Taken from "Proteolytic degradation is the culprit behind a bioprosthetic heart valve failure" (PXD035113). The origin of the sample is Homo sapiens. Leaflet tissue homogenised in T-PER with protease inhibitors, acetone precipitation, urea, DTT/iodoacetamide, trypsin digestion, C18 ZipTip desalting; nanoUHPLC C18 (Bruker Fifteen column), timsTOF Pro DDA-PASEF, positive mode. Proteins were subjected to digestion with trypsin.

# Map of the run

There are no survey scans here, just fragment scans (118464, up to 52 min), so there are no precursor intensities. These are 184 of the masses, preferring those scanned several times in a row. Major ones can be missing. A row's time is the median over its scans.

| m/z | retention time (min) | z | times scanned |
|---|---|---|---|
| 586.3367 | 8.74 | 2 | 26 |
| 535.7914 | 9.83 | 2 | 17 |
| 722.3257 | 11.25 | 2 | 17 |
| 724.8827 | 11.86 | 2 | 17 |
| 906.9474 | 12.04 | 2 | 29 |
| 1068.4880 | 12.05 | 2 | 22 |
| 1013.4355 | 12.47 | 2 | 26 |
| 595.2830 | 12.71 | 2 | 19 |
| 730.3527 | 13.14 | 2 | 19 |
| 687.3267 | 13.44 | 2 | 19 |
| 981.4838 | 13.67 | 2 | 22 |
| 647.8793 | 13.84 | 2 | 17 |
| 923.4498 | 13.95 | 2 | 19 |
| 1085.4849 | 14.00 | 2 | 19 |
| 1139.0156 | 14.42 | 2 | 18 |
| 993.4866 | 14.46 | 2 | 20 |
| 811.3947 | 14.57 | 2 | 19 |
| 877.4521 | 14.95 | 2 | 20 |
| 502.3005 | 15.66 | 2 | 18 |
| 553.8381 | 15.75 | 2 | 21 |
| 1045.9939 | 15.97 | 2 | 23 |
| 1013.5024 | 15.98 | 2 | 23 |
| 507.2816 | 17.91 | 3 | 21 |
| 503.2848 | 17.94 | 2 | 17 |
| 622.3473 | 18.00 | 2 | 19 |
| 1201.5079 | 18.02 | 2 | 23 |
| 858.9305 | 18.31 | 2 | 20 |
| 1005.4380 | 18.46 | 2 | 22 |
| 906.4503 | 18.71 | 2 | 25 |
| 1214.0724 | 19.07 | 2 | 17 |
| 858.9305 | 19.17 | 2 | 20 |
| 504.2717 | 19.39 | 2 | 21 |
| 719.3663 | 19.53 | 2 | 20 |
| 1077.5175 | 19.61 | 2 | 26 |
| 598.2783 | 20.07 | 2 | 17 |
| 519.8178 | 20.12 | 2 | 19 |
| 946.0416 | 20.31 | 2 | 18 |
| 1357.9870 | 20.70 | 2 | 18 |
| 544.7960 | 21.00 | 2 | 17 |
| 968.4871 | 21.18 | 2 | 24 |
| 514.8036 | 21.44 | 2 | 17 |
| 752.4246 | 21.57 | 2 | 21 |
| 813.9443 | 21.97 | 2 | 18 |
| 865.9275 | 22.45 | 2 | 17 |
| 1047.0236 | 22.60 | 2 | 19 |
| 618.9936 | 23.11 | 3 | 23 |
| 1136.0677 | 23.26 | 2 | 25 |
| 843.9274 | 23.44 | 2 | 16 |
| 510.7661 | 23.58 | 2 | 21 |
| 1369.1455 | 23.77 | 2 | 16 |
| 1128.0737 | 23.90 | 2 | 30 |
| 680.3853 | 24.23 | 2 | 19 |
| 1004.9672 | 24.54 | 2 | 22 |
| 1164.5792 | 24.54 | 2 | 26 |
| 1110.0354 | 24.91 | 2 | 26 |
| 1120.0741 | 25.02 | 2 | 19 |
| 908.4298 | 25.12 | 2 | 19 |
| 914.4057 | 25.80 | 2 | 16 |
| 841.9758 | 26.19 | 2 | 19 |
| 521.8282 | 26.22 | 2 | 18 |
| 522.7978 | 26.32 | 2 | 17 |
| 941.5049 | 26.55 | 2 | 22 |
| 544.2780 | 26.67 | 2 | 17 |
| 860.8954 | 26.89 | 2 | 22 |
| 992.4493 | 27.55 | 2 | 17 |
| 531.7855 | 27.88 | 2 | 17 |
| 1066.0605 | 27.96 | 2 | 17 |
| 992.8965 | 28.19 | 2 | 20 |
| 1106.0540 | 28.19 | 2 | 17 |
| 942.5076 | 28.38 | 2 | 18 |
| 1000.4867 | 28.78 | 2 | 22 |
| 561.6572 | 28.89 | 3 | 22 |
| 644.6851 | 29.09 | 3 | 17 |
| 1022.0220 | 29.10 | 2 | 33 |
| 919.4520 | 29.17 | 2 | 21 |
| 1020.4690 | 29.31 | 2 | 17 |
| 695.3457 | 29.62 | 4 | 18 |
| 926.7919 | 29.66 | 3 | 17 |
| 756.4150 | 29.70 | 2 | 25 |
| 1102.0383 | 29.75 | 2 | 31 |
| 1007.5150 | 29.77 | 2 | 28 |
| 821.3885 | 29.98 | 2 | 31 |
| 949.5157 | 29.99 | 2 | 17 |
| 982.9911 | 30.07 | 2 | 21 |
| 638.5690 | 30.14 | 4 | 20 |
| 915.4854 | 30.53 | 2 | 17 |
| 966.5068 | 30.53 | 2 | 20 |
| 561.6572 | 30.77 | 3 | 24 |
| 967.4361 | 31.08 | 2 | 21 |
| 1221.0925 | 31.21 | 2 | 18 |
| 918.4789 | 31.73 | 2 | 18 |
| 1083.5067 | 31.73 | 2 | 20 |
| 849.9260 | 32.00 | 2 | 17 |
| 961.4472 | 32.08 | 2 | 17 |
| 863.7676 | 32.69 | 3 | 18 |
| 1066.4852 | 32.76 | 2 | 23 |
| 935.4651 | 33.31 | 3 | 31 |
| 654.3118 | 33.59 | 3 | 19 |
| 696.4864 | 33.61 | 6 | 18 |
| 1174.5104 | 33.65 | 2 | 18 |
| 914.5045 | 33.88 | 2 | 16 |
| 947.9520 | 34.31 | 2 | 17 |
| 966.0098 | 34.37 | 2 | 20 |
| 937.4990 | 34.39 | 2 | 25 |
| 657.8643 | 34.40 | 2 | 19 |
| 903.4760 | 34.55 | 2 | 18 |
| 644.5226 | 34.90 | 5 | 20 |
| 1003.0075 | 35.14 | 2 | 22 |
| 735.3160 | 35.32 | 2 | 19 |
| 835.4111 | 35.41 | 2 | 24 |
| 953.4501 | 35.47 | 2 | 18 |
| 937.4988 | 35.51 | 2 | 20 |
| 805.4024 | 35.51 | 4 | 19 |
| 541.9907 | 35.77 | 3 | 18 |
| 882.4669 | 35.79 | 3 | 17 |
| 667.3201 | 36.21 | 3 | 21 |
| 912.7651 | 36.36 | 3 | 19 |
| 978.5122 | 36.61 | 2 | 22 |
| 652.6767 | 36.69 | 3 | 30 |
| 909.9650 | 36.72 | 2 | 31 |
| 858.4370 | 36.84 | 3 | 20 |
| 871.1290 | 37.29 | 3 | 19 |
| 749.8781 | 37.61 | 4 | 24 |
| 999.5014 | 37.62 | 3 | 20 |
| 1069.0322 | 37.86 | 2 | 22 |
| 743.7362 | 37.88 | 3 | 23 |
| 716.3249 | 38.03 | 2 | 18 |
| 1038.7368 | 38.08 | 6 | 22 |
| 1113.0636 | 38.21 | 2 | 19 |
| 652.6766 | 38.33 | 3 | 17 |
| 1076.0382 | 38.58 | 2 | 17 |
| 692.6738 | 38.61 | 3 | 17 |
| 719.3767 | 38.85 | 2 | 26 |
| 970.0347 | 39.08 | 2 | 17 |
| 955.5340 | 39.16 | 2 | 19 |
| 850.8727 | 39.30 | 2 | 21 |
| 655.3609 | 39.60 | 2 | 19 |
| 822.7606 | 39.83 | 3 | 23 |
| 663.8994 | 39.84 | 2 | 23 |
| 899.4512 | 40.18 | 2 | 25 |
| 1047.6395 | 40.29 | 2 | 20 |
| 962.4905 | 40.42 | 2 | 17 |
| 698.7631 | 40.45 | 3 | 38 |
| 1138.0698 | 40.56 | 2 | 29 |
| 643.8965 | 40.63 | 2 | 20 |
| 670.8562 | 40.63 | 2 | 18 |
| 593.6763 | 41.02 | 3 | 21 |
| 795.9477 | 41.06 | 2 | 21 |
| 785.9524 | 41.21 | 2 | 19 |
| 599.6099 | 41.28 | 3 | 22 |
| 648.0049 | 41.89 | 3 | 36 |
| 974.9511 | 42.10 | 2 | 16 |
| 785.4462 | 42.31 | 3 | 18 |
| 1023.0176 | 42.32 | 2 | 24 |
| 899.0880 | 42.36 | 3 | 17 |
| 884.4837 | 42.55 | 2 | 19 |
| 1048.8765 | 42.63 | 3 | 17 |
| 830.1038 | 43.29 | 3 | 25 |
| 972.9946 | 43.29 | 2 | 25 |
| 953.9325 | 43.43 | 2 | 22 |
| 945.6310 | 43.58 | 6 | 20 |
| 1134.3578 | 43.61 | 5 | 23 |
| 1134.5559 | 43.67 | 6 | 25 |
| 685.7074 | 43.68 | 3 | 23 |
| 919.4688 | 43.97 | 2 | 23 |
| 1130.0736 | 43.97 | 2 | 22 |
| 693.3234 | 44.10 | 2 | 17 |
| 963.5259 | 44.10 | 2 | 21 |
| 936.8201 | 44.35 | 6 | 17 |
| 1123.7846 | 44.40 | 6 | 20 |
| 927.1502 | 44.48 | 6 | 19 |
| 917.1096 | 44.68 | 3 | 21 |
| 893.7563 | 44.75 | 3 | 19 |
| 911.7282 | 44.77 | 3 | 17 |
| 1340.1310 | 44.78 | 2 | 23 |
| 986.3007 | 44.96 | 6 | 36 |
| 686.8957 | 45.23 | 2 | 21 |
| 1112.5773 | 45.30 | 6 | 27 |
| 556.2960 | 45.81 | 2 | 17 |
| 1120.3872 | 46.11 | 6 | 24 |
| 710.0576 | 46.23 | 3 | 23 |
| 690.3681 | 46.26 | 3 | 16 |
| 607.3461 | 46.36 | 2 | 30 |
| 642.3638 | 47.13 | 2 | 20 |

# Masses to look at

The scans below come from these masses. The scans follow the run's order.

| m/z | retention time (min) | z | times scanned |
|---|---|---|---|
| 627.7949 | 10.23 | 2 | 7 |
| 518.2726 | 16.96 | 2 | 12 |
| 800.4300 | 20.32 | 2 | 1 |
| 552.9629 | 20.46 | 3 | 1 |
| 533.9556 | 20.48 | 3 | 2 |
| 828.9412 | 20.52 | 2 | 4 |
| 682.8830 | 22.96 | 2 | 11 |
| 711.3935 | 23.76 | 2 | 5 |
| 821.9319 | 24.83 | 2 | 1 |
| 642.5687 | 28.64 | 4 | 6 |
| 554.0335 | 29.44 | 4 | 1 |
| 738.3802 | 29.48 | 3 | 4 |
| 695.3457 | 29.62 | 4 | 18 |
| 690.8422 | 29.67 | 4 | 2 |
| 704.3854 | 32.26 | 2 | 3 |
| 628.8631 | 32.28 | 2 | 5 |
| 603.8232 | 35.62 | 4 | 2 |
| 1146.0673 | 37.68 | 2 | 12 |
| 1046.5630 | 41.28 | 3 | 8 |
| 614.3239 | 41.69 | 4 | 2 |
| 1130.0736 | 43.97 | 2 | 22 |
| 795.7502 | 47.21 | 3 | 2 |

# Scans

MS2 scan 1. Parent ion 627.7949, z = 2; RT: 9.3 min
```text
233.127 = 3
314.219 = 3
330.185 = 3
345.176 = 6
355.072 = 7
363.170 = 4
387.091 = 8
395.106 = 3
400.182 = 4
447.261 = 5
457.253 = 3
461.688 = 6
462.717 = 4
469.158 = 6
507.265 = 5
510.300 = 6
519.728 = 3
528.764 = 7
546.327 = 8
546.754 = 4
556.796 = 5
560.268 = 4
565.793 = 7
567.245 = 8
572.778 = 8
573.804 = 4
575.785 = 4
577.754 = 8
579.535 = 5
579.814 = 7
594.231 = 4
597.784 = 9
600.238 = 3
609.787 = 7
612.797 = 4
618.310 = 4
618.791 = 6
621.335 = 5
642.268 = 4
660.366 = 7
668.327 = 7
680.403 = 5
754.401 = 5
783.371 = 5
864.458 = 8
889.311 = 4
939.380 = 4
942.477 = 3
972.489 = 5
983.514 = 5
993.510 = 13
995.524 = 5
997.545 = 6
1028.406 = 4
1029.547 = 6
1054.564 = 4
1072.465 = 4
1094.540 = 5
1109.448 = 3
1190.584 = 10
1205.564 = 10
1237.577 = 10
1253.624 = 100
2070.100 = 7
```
Candidates, best first:
1. C(cam)TEGFNVDK(cam)K, probability 35%
Peak labels: {"314.219": "y2-H2O", "447.261": "y3", "546.327": "y4", "618.791": "p-H2O++", "660.366": "y5", "864.458": "y7", "993.510": "y8", "1094.540": "y9"}

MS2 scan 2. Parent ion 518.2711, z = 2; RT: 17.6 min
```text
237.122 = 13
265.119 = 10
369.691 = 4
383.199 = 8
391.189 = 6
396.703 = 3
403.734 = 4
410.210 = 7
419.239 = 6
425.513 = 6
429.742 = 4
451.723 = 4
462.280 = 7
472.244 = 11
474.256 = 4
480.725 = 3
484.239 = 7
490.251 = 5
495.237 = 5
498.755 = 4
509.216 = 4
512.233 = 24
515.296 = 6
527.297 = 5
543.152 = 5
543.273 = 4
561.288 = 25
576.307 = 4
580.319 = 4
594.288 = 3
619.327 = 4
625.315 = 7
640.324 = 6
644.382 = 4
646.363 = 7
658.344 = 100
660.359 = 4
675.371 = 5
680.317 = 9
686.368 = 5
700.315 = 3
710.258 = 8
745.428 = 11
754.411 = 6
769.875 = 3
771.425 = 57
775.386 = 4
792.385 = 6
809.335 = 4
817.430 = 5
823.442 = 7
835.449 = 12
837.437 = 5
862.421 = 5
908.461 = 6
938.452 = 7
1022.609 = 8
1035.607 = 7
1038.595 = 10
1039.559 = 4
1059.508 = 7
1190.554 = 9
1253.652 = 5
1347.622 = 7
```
Candidates, best first:
1. TYLPAVDEK, probability 99%
Peak labels: {"237.122": "a2", "265.119": "b2", "472.244": "y4-H2O", "490.251": "y4", "512.233": "int. PAVDE", "543.273": "y5-H2O", "561.288": "y5", "658.344": "y6", "771.425": "y7"}

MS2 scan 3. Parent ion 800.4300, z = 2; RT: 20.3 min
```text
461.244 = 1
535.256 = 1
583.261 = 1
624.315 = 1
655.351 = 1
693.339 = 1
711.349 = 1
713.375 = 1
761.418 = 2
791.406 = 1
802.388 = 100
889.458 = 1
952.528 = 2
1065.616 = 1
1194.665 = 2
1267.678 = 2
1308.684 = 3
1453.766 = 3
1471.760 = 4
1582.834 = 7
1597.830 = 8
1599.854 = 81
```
Candidates, best first:
1. KYNELLKSYQWK, probability 90%
Peak labels: {"461.244": "y3", "535.256": "b4", "624.315": "y4", "693.339": "y5-H2O", "711.349": "y5", "761.418": "b6", "952.528": "y7", "1065.616": "y8", "1194.665": "y9", "1267.678": "b10", "1308.684": "y10", "1453.766": "b11", "1471.760": "y11", "1599.854": "p"}

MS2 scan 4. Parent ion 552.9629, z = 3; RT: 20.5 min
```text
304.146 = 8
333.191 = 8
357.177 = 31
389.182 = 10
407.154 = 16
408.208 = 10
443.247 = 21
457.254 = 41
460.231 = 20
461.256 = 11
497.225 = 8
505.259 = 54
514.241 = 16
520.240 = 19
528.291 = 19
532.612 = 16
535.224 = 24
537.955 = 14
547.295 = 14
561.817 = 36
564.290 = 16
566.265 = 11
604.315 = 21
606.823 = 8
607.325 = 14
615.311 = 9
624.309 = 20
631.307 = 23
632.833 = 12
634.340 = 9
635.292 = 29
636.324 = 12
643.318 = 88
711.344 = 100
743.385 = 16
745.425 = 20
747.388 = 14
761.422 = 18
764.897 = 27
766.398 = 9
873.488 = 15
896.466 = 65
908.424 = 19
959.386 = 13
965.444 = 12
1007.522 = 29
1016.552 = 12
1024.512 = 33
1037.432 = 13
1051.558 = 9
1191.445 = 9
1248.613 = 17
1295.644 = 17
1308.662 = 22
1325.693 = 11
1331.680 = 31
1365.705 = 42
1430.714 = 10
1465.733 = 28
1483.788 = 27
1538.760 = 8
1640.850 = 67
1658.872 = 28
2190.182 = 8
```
Compared with scan 3, the neutral mass is about 57.02 Da heavier. Shared peaks include that scan's b6, y3, y4 and y5. Shifted by that mass: scan 3's y10 to 1365.705.
Candidates, best first:
1. KYNELLK(cam)SYQWK, probability 90%
Peak labels: {"304.146": "y4-NH3++", "333.191": "y2", "357.177": "int. NEL", "389.182": "b3-NH3", "407.154": "int. YNE", "461.256": "y3", "520.240": "int. YNEL", "547.295": "p-NH3+++", "561.817": "y8++", "624.309": "y4", "631.307": "b5-NH3", "711.344": "y5", "747.388": "b11-NH3++", "761.422": "b6", "764.897": "y11++", "896.466": "y6", "1016.552": "b8-NH3", "1365.705": "y10"}

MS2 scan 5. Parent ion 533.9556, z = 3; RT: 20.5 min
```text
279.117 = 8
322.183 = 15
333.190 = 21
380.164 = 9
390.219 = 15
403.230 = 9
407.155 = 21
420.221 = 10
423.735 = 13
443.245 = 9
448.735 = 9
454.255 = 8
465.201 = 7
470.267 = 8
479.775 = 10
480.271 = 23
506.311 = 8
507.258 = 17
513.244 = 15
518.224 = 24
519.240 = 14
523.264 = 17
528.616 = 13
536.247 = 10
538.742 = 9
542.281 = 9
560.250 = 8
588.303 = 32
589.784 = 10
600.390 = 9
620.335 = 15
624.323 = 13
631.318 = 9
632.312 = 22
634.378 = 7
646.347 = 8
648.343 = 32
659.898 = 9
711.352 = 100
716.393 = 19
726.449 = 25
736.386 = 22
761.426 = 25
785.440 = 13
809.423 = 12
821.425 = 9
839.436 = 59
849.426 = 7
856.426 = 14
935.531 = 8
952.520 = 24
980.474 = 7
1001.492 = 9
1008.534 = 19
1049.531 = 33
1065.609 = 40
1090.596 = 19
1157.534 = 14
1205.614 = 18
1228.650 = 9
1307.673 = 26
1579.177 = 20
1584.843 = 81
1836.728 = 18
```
The same neutral mass as scan 3, in a different charge state and at about the same time. The peaks in common include scan 3's b6, y4, y5, y7 and y8.
Candidates, best first:
1. KYNELLKSYQWK, probability 99%
Peak labels: {"333.190": "y2", "407.155": "int. YNE", "420.221": "y6++", "479.775": "b8-H2O++", "480.271": "b8-NH3++", "507.258": "int. KSYQ", "518.224": "b4-NH3", "624.323": "y4", "631.318": "b5-NH3", "646.347": "y10-NH3++", "648.343": "b5", "711.352": "y5", "736.386": "y11++", "761.426": "b6", "821.425": "y6-H2O", "839.436": "y6", "952.520": "y7", "1065.609": "y8"}

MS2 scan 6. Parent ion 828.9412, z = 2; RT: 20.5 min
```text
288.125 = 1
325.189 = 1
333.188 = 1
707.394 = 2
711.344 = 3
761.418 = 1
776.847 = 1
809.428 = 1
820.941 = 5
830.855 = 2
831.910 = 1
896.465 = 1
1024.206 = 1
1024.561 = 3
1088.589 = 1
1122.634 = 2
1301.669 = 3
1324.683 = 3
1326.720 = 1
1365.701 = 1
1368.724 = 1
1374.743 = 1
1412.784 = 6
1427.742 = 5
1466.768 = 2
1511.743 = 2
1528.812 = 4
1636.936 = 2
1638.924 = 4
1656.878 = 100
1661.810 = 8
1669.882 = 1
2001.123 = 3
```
Candidates, best first:
1. KYNELLK(cam)SYQWK, probability 40%
Peak labels: {"333.188": "y2", "711.344": "y5", "761.418": "b6", "896.465": "y6", "1122.634": "y8", "1324.683": "b10", "1365.701": "y10", "1511.743": "y11-NH3", "1656.878": "p"}

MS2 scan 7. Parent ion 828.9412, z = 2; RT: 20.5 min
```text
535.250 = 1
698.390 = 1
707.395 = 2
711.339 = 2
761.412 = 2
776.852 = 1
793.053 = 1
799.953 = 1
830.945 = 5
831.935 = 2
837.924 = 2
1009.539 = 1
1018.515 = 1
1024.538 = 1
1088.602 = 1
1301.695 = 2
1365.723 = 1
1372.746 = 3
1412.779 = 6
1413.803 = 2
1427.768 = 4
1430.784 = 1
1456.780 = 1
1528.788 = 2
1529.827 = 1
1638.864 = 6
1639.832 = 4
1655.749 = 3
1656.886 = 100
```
Candidates, best first:
1. KYNELLK(cam)SYQWK, probability 40%
Peak labels: {"535.250": "b4", "711.339": "y5", "761.412": "b6", "1009.539": "y7", "1365.723": "y10", "1528.788": "y11"}

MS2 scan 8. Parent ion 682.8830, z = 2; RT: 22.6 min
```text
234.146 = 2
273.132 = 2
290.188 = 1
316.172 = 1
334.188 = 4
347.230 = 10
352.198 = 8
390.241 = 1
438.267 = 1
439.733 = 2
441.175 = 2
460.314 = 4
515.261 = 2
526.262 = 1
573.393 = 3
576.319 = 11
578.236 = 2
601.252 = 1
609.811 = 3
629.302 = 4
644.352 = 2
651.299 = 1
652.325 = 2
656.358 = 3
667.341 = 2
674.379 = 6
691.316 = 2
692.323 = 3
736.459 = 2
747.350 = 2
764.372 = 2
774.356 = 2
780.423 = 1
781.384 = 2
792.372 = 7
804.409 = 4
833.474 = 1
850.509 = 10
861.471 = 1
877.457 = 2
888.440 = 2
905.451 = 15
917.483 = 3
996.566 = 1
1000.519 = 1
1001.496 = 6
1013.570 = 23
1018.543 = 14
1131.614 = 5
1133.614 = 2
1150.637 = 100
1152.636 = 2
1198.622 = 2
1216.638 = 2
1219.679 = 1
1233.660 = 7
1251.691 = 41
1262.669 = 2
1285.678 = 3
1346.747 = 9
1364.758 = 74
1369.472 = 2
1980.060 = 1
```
Candidates, best first:
1. ITHYNYLILSK, probability 99%
Peak labels: {"234.146": "y2", "334.188": "b3-H2O", "347.230": "y3", "352.198": "b3", "390.241": "int. YLI", "441.175": "int. YNY", "460.314": "y4", "515.261": "b4", "573.393": "y5", "578.236": "int. HYNY", "629.302": "b5", "674.379": "p-NH3++", "736.459": "y6", "764.372": "a6", "774.356": "b6-H2O", "792.372": "b6", "833.474": "y7-NH3", "850.509": "y7", "877.457": "a7", "888.440": "b7-NH3", "905.451": "b7", "1000.519": "b8-H2O", "1001.496": "b8-NH3", "1013.570": "y8", "1018.543": "b8", "1131.614": "b9", "1133.614": "y9-NH3", "1150.637": "y9", "1233.660": "y10-H2O", "1251.691": "y10", "1364.758": "p"}

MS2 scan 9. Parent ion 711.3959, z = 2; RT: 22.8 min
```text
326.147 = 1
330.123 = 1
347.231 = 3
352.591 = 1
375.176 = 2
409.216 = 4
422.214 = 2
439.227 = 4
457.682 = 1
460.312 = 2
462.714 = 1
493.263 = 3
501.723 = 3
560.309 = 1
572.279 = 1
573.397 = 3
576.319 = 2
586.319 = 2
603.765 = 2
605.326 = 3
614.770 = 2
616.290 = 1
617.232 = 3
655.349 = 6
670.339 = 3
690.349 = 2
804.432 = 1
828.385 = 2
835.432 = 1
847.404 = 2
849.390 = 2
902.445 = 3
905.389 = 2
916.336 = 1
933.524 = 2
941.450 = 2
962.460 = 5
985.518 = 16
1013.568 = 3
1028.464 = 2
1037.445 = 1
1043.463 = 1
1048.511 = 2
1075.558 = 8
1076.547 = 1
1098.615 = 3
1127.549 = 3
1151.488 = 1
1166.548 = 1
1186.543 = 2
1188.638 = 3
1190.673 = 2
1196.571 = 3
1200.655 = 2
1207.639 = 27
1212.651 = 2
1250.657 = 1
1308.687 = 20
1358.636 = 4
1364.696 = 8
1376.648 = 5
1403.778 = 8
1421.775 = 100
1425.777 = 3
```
Compared with scan 8, this peptide measures about 57.03 Da heavier. Recurring here: that scan's y3, y4, y5 and y8. Shifted by that mass: that scan's b3 to 409.216, b4 to 572.279, b6 to 849.390, b7 to 962.460, b8 to 1075.558.
Candidates, best first:
1. ITH(cam)YNYLILSK, probability 90%
Peak labels: {"347.231": "y3", "409.216": "b3", "460.312": "y4", "572.279": "b4", "573.397": "y5", "586.319": "b9-NH3++", "849.390": "b6", "962.460": "b7", "1013.568": "y8", "1075.558": "b8", "1188.638": "b9", "1207.639": "y9", "1308.687": "y10", "1421.775": "p"}

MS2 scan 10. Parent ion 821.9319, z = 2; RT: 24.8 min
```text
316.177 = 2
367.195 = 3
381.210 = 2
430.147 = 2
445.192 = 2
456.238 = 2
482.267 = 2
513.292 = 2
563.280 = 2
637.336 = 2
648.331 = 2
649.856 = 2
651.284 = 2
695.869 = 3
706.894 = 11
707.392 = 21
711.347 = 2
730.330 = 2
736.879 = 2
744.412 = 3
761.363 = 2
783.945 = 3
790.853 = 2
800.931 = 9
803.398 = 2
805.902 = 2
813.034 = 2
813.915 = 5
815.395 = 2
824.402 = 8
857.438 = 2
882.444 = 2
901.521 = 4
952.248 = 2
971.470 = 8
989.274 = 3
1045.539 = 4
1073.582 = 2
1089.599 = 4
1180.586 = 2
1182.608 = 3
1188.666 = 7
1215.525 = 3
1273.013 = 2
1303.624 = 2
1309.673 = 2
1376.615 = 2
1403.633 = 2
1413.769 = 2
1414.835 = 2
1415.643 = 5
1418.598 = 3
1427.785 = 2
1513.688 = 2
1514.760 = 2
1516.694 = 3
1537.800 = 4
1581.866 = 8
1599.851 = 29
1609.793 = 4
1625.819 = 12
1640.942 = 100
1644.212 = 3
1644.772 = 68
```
Candidates, best first:
1. KYNELLKSYQWK(carb), probability 35%
2. KYNELLK(carb)SYQWK, probability 5%
Peak labels, assuming the first: {"381.210": "b6++", "648.331": "b5", "882.444": "y6", "1514.760": "y11"}

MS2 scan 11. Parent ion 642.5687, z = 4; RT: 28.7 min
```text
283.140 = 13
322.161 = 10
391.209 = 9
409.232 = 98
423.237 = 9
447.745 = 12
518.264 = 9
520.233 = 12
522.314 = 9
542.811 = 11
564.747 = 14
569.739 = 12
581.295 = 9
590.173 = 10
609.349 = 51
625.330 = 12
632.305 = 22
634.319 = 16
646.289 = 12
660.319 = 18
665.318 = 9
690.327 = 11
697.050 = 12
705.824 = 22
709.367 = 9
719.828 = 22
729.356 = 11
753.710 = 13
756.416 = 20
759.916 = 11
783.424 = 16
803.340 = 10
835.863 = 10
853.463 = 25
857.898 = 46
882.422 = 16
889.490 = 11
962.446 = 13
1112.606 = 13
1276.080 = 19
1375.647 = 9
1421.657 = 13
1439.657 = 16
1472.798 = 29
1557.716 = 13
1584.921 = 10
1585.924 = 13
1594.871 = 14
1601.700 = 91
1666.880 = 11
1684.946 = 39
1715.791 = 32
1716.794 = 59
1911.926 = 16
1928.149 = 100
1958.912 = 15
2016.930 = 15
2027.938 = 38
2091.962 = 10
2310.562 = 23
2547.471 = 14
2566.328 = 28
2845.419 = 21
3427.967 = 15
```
Candidates, best first:
1. FFTREP(ox)QDTYHYLPFSLPHR, probability 25%
2. FFTREPQDTYH(ox)YLPFSLPHR, probability 10%
Peak labels, assuming the first: {"409.232": "y3", "522.314": "y4", "609.349": "y5", "625.330": "y10-NH3++", "719.828": "b11++", "756.416": "y6", "853.463": "y7", "857.898": "b13++", "1112.606": "y9-NH3", "1601.700": "b12", "1958.912": "b15", "2027.938": "b16-H2O"}

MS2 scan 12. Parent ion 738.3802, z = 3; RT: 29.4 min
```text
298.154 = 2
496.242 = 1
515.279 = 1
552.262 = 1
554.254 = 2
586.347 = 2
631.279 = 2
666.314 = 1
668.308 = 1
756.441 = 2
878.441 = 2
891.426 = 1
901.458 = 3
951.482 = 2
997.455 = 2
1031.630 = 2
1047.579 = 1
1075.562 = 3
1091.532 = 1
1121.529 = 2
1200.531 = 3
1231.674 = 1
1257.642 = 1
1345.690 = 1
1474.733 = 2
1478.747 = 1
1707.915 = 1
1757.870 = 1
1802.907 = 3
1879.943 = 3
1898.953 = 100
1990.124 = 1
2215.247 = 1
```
Candidates, best first:
1. WKPPMIDNPSYQGIWKPR, probability 90%
Peak labels: {"298.154": "b2-NH3", "586.347": "y4", "668.308": "int. PPMIDN", "756.441": "y6", "901.458": "y15++", "1047.579": "y8", "1231.674": "y10", "1345.690": "y11", "1898.953": "y16"}

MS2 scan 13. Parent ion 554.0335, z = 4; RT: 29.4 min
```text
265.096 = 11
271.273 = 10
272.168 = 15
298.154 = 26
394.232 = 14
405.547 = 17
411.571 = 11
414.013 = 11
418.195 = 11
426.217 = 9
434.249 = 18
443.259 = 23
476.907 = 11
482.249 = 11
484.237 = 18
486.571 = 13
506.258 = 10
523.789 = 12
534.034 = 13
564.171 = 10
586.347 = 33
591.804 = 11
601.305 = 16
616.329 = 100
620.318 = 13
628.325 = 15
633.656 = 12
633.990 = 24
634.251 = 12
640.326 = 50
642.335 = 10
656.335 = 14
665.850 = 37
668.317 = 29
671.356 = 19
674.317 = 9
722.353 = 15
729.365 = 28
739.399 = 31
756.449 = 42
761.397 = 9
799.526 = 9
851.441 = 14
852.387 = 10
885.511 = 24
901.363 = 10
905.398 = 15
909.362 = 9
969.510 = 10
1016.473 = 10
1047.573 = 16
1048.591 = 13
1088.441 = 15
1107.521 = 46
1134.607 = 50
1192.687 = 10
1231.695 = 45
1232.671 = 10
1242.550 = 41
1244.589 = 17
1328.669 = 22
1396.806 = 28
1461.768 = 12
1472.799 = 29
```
Same neutral mass as scan 12, at another charge and at about the same time. The peaks in common include scan 12's y4, y6 and y8.
Candidates, best first:
1. WKPPMIDNPSYQGIWKPR, probability 90%
Peak labels: {"272.168": "y2", "298.154": "b2-NH3", "434.249": "y7-NH3++", "586.347": "y4", "601.305": "y15+++", "616.329": "y10++", "633.656": "y16+++", "633.990": "y16+++ M+1", "640.326": "b5", "722.353": "y12-NH3++", "756.449": "y6", "1047.573": "y8", "1134.607": "y9", "1328.669": "y11-NH3"}

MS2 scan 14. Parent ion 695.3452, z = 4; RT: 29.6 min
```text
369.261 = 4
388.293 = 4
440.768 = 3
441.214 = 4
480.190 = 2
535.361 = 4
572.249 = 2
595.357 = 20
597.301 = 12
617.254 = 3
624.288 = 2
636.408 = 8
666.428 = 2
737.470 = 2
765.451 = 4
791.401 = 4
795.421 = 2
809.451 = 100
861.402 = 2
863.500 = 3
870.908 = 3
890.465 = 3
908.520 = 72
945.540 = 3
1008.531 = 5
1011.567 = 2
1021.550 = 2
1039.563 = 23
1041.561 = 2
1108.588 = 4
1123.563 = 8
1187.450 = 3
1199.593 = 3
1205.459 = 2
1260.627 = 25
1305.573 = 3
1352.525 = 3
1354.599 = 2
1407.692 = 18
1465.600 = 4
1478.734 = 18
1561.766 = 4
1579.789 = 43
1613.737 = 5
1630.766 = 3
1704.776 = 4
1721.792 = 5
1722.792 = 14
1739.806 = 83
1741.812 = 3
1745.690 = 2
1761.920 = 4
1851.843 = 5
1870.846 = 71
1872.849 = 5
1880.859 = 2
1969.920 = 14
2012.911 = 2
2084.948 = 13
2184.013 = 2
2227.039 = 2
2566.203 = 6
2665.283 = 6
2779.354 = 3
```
Candidates, best first:
1. LVRPEVDVMC(cam)TAFHDNEETFLKK, probability 99%
Peak labels: {"369.261": "b3", "388.293": "y3", "480.190": "int. C(cam)TAF", "535.361": "y4", "595.357": "b5", "624.288": "y15+++", "636.408": "y5", "765.451": "y6", "809.451": "b7", "861.402": "y14-H2O++", "908.520": "b8", "1008.531": "y8", "1011.567": "a9", "1021.550": "b9-H2O", "1039.563": "b9", "1123.563": "y9", "1199.593": "b10", "1260.627": "y10", "1407.692": "y11", "1478.734": "y12", "1561.766": "y13-H2O", "1579.789": "y13", "1721.792": "y14-H2O", "1722.792": "y14-NH3", "1739.806": "y14", "1870.846": "y15", "1969.920": "y16", "2084.948": "y17", "2184.013": "y18", "2566.203": "y21", "2665.283": "y22"}

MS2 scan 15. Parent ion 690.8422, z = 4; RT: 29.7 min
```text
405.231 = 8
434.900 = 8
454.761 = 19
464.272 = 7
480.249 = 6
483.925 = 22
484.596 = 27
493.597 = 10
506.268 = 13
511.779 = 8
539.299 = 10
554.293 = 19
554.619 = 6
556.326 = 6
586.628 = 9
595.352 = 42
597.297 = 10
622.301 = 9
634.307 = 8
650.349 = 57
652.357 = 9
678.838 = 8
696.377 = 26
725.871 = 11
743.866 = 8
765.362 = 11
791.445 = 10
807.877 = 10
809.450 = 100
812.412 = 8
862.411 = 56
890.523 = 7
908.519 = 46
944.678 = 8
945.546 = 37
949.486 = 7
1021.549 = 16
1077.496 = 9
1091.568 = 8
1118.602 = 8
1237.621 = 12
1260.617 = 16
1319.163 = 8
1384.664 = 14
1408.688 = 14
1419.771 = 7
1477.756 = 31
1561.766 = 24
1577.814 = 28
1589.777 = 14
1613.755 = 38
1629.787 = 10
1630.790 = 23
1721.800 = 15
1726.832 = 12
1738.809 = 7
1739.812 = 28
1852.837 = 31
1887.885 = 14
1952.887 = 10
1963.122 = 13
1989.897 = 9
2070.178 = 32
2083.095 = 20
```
Candidates, best first:
1. LVRPEVDVMC(cam)T(-h2o)AFHDNEETFLKK, probability 30%
Peak labels: {"405.231": "b7++", "454.761": "b8++", "511.779": "b9-NH3++", "595.352": "b5", "622.301": "y10-NH3++", "791.445": "b7-H2O", "809.450": "b7", "890.523": "b8-H2O", "908.519": "b8", "1021.549": "b9-H2O", "1260.617": "y10", "1561.766": "y13", "1721.800": "y14", "1852.837": "y15"}

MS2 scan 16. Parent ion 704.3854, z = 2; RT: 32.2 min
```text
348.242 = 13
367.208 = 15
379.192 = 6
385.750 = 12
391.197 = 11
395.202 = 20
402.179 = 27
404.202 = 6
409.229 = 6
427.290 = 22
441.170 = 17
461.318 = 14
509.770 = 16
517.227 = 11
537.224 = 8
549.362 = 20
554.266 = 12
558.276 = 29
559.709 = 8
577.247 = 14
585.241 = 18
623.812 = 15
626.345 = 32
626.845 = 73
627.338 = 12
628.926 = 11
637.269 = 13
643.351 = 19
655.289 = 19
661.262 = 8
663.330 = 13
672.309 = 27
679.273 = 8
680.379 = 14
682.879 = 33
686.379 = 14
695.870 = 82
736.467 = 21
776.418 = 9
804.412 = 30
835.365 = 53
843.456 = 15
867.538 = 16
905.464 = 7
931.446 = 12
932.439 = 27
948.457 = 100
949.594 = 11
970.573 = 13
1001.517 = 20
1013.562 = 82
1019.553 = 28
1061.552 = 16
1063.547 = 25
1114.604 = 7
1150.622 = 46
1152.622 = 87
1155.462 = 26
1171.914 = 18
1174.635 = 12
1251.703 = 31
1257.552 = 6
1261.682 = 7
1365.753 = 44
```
Relative to scan 9, the neutral mass is about 14.02 Da lighter. The peaks in common include that scan's y8. Moved by the same mass: that scan's b3 to 395.202, b6 to 835.365, b7 to 948.457, b8 to 1061.552, b9 to 1174.635.
Candidates, best first:
1. (carb)-ITHYNYLILSK, probability 75%
Peak labels: {"367.208": "a3", "391.197": "int. NYL", "395.202": "b3", "402.179": "int. THY", "427.290": "int. LILS", "554.266": "int. YNYL", "558.276": "b4", "626.345": "y10++", "655.289": "b5-NH3", "672.309": "b5", "695.870": "p-NH3++", "736.467": "y6", "835.365": "b6", "931.446": "b7-NH3", "948.457": "b7", "1013.562": "y8", "1061.552": "b8", "1150.622": "y9", "1174.635": "b9", "1261.682": "b10"}

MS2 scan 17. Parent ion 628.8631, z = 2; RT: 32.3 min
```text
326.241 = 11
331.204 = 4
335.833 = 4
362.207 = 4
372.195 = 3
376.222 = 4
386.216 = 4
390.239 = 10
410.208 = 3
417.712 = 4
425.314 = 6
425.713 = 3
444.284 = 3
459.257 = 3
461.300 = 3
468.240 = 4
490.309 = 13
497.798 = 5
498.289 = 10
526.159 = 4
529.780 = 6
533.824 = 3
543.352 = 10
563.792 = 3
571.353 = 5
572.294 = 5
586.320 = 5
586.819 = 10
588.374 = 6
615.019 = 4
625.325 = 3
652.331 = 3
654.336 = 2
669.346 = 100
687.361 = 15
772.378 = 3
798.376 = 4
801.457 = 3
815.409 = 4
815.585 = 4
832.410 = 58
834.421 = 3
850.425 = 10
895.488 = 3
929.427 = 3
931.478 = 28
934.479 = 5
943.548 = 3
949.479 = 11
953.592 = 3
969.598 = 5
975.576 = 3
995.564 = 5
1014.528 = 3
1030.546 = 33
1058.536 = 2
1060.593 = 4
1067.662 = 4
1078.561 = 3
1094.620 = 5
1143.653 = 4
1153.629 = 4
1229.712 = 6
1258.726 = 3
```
Candidates, best first:
1. LIVD(cam)GNLLTNK, probability 60%
Peak labels: {"326.241": "b3", "362.207": "y3", "498.289": "b4", "571.353": "y5-NH3", "588.374": "y5", "652.331": "b6-NH3", "669.346": "b6", "931.478": "y8", "1030.546": "y9", "1143.653": "y10"}

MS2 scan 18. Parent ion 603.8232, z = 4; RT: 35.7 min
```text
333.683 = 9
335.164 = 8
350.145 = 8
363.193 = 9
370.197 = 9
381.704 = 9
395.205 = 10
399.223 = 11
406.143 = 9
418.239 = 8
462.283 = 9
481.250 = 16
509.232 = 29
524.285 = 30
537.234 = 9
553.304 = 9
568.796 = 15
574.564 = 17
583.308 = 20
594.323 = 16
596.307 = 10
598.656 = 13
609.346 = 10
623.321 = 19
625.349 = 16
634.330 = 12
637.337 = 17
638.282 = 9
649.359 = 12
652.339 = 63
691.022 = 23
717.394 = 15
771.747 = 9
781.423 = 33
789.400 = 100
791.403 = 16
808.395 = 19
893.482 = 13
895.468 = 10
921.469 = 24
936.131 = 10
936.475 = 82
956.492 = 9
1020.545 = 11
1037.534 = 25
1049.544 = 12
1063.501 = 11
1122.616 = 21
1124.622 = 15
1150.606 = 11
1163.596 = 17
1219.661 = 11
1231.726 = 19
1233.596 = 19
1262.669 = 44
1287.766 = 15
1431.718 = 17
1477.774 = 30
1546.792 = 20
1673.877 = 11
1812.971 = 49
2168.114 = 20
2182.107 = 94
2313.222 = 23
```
Candidates, best first:
1. TKLEEHLEGIVNIFHQYSVR, probability 90%
Peak labels: {"395.205": "y6++", "399.223": "int. EGIV", "524.285": "y4", "583.308": "b5-H2O", "623.321": "y10-NH3++", "625.349": "b11++", "634.330": "y5-H2O", "652.339": "y5", "781.423": "y13++", "789.400": "y6", "936.475": "y7", "1037.534": "b9", "1049.544": "y8", "1122.616": "a10", "1150.606": "b10", "1163.596": "y9", "1262.669": "y10"}

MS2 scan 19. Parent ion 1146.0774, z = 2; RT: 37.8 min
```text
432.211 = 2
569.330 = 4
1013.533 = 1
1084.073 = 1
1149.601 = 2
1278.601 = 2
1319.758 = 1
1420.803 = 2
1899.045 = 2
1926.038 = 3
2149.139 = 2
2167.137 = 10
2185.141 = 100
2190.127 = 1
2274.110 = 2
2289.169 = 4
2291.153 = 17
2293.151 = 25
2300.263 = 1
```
Candidates, best first:
1. GTEAAGAM(ox)FLEAIPM(ox)SIPPEVK, probability 30%
2. GTEAAGAM(ox)FLEAIP(ox)MSIPPEVK, probability 5%
Peak labels, assuming the first: {"569.330": "y5", "1013.533": "y9", "1278.601": "b13"}

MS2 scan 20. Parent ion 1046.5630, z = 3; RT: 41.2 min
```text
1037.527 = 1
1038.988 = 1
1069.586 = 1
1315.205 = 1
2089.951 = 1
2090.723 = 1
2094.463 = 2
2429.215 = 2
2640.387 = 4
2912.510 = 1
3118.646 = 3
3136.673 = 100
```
Candidates, best first:
1. LLGNVLVC(cam)VLAHHFGKEFTPPVQAAYQK selected as M+1, probability 25%
2. LLGN(deam)VLVC(cam)VLAHHFGKEFTPPVQAAYQK, probability 5%
Peak labels, assuming the first: {"2640.387": "y23", "3136.673": "p"}

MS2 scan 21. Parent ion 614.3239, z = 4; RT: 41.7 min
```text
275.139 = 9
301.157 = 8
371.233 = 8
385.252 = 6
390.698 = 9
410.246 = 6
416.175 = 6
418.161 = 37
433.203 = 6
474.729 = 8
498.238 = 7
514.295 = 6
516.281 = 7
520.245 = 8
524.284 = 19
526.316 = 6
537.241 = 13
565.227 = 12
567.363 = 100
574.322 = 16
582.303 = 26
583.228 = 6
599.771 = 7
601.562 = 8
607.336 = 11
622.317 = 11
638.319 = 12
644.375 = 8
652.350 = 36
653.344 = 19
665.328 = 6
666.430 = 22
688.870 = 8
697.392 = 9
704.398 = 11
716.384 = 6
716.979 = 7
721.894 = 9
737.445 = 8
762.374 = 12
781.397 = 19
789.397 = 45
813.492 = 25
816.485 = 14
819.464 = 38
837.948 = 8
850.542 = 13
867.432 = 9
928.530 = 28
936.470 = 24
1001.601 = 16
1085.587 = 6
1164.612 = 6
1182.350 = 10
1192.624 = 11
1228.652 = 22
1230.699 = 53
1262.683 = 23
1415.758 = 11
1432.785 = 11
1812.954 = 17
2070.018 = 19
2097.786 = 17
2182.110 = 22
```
Against scan 18, the neutral mass is about 42.00 Da heavier. Recurring here: that scan's y4, y5, y6, y7 and y10. Moved by the same mass: that scan's b10 to 1192.624.
Candidates, best first:
1. (ac)-TKLEEHLEGIVNIFHQYSVR, probability 98%
Peak labels: {"371.233": "int. KLE", "385.252": "b3", "390.698": "b6++", "514.295": "b4", "516.281": "y8-H2O++", "524.284": "y4", "582.303": "y9++", "652.350": "y5", "762.374": "b6-H2O", "781.397": "y13++", "789.397": "y6", "837.948": "y14++", "936.470": "y7", "1192.624": "b10", "1262.683": "y10", "1415.758": "y12-NH3", "1432.785": "y12", "2070.018": "y17"}

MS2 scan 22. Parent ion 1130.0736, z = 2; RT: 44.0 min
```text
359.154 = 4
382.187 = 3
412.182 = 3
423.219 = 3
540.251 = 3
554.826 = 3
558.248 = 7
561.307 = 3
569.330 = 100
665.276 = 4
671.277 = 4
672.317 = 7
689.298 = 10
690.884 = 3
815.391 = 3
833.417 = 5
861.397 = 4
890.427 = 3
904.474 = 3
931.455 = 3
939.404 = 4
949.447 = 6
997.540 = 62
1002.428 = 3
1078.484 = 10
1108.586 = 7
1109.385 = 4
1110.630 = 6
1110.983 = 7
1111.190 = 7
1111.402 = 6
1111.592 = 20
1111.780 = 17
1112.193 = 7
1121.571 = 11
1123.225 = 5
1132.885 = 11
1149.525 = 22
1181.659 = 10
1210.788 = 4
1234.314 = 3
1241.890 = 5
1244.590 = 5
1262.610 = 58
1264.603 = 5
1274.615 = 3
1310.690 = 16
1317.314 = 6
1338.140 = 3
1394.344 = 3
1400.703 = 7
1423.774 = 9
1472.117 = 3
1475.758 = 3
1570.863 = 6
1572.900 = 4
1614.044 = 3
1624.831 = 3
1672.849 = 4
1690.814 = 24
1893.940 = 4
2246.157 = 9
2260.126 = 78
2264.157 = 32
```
Candidates, best first:
1. GTEAAGAMFLEAIPMSIPPEVK, probability 90%
Peak labels: {"359.154": "b4", "412.182": "b5-H2O", "540.251": "b7-H2O", "558.248": "b7", "569.330": "y5", "671.277": "b8-H2O", "689.298": "b8", "949.447": "b10", "997.540": "y9", "1078.484": "b11", "1110.630": "y10", "1121.571": "p-NH3++", "1149.525": "b12", "1181.659": "y11", "1244.590": "b13-H2O", "1262.610": "b13", "1310.690": "y12", "1423.774": "y13", "1570.863": "y14", "1690.814": "b17"}

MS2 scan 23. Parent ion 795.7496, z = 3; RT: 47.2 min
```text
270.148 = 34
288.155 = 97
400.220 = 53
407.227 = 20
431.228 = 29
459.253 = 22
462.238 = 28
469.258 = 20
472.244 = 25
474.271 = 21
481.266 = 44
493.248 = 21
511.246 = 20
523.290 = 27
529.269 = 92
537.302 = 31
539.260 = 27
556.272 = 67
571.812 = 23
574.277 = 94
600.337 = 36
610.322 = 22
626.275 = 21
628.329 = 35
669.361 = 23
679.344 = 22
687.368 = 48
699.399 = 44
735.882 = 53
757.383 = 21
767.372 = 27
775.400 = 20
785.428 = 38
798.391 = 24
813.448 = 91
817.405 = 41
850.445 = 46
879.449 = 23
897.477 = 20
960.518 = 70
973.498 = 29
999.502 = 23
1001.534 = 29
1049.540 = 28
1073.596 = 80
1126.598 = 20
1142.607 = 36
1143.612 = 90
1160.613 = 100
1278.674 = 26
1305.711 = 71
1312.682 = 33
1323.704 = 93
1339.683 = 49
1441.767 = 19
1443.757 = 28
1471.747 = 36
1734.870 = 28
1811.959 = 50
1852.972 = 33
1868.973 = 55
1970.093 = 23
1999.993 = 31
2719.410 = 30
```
Candidates, best first:
1. KAGTELVNFLSYFVELGTQPAT, probability 99%
Peak labels: {"270.148": "y3-H2O", "288.155": "y3", "400.220": "int. LGTQ", "407.227": "b8++", "472.244": "b9-NH3++", "474.271": "int. LVNF", "537.302": "b10++", "556.272": "y6-H2O", "571.812": "b11-H2O++", "574.277": "y6", "600.337": "b6", "669.361": "y7-H2O", "687.368": "y7", "699.399": "b7", "735.882": "b13++", "785.428": "b14++", "798.391": "y8-H2O", "813.448": "b8", "897.477": "y9-H2O", "960.518": "b9", "1049.540": "b19++", "1073.596": "b10", "1142.607": "b11-H2O", "1143.612": "b11-NH3", "1160.613": "b11", "1323.704": "b12", "1811.959": "b16", "1868.973": "b17"}

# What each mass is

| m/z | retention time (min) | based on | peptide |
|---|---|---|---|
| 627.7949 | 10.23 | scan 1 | C(cam)TEGFNVDK(cam)K (only a guess) |
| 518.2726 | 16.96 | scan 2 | TYLPAVDEK |
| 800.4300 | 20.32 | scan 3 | KYNELLKSYQWK |
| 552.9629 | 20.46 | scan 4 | KYNELLK(cam)SYQWK |
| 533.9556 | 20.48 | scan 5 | KYNELLKSYQWK |
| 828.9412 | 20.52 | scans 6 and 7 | KYNELLK(cam)SYQWK (only a guess) |
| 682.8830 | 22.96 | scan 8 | ITHYNYLILSK |
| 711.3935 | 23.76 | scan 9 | ITH(cam)YNYLILSK |
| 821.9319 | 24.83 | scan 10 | KYNELLKSYQWK(carb) (only a guess) |
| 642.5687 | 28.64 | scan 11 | FFTREP(ox)QDTYHYLPFSLPHR (only a guess) |
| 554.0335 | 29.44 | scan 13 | WKPPMIDNPSYQGIWKPR |
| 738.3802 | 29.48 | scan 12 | WKPPMIDNPSYQGIWKPR |
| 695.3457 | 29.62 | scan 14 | LVRPEVDVMC(cam)TAFHDNEETFLKK |
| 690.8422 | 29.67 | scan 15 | LVRPEVDVMC(cam)T(-h2o)AFHDNEETFLKK (only a guess) |
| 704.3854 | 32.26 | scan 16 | (carb)-ITHYNYLILSK (uncertain) |
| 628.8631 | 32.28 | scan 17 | LIVD(cam)GNLLTNK (uncertain) |
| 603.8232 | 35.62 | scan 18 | TKLEEHLEGIVNIFHQYSVR |
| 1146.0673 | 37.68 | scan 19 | GTEAAGAM(ox)FLEAIPM(ox)SIPPEVK (only a guess) |
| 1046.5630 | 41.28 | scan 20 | LLGNVLVC(cam)VLAHHFGKEFTPPVQAAYQK selected as M+1 (only a guess) |
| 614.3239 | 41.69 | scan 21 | (ac)-TKLEEHLEGIVNIFHQYSVR |
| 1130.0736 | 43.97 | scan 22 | GTEAAGAMFLEAIPMSIPPEVK |
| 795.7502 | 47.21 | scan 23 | KAGTELVNFLSYFVELGTQPAT |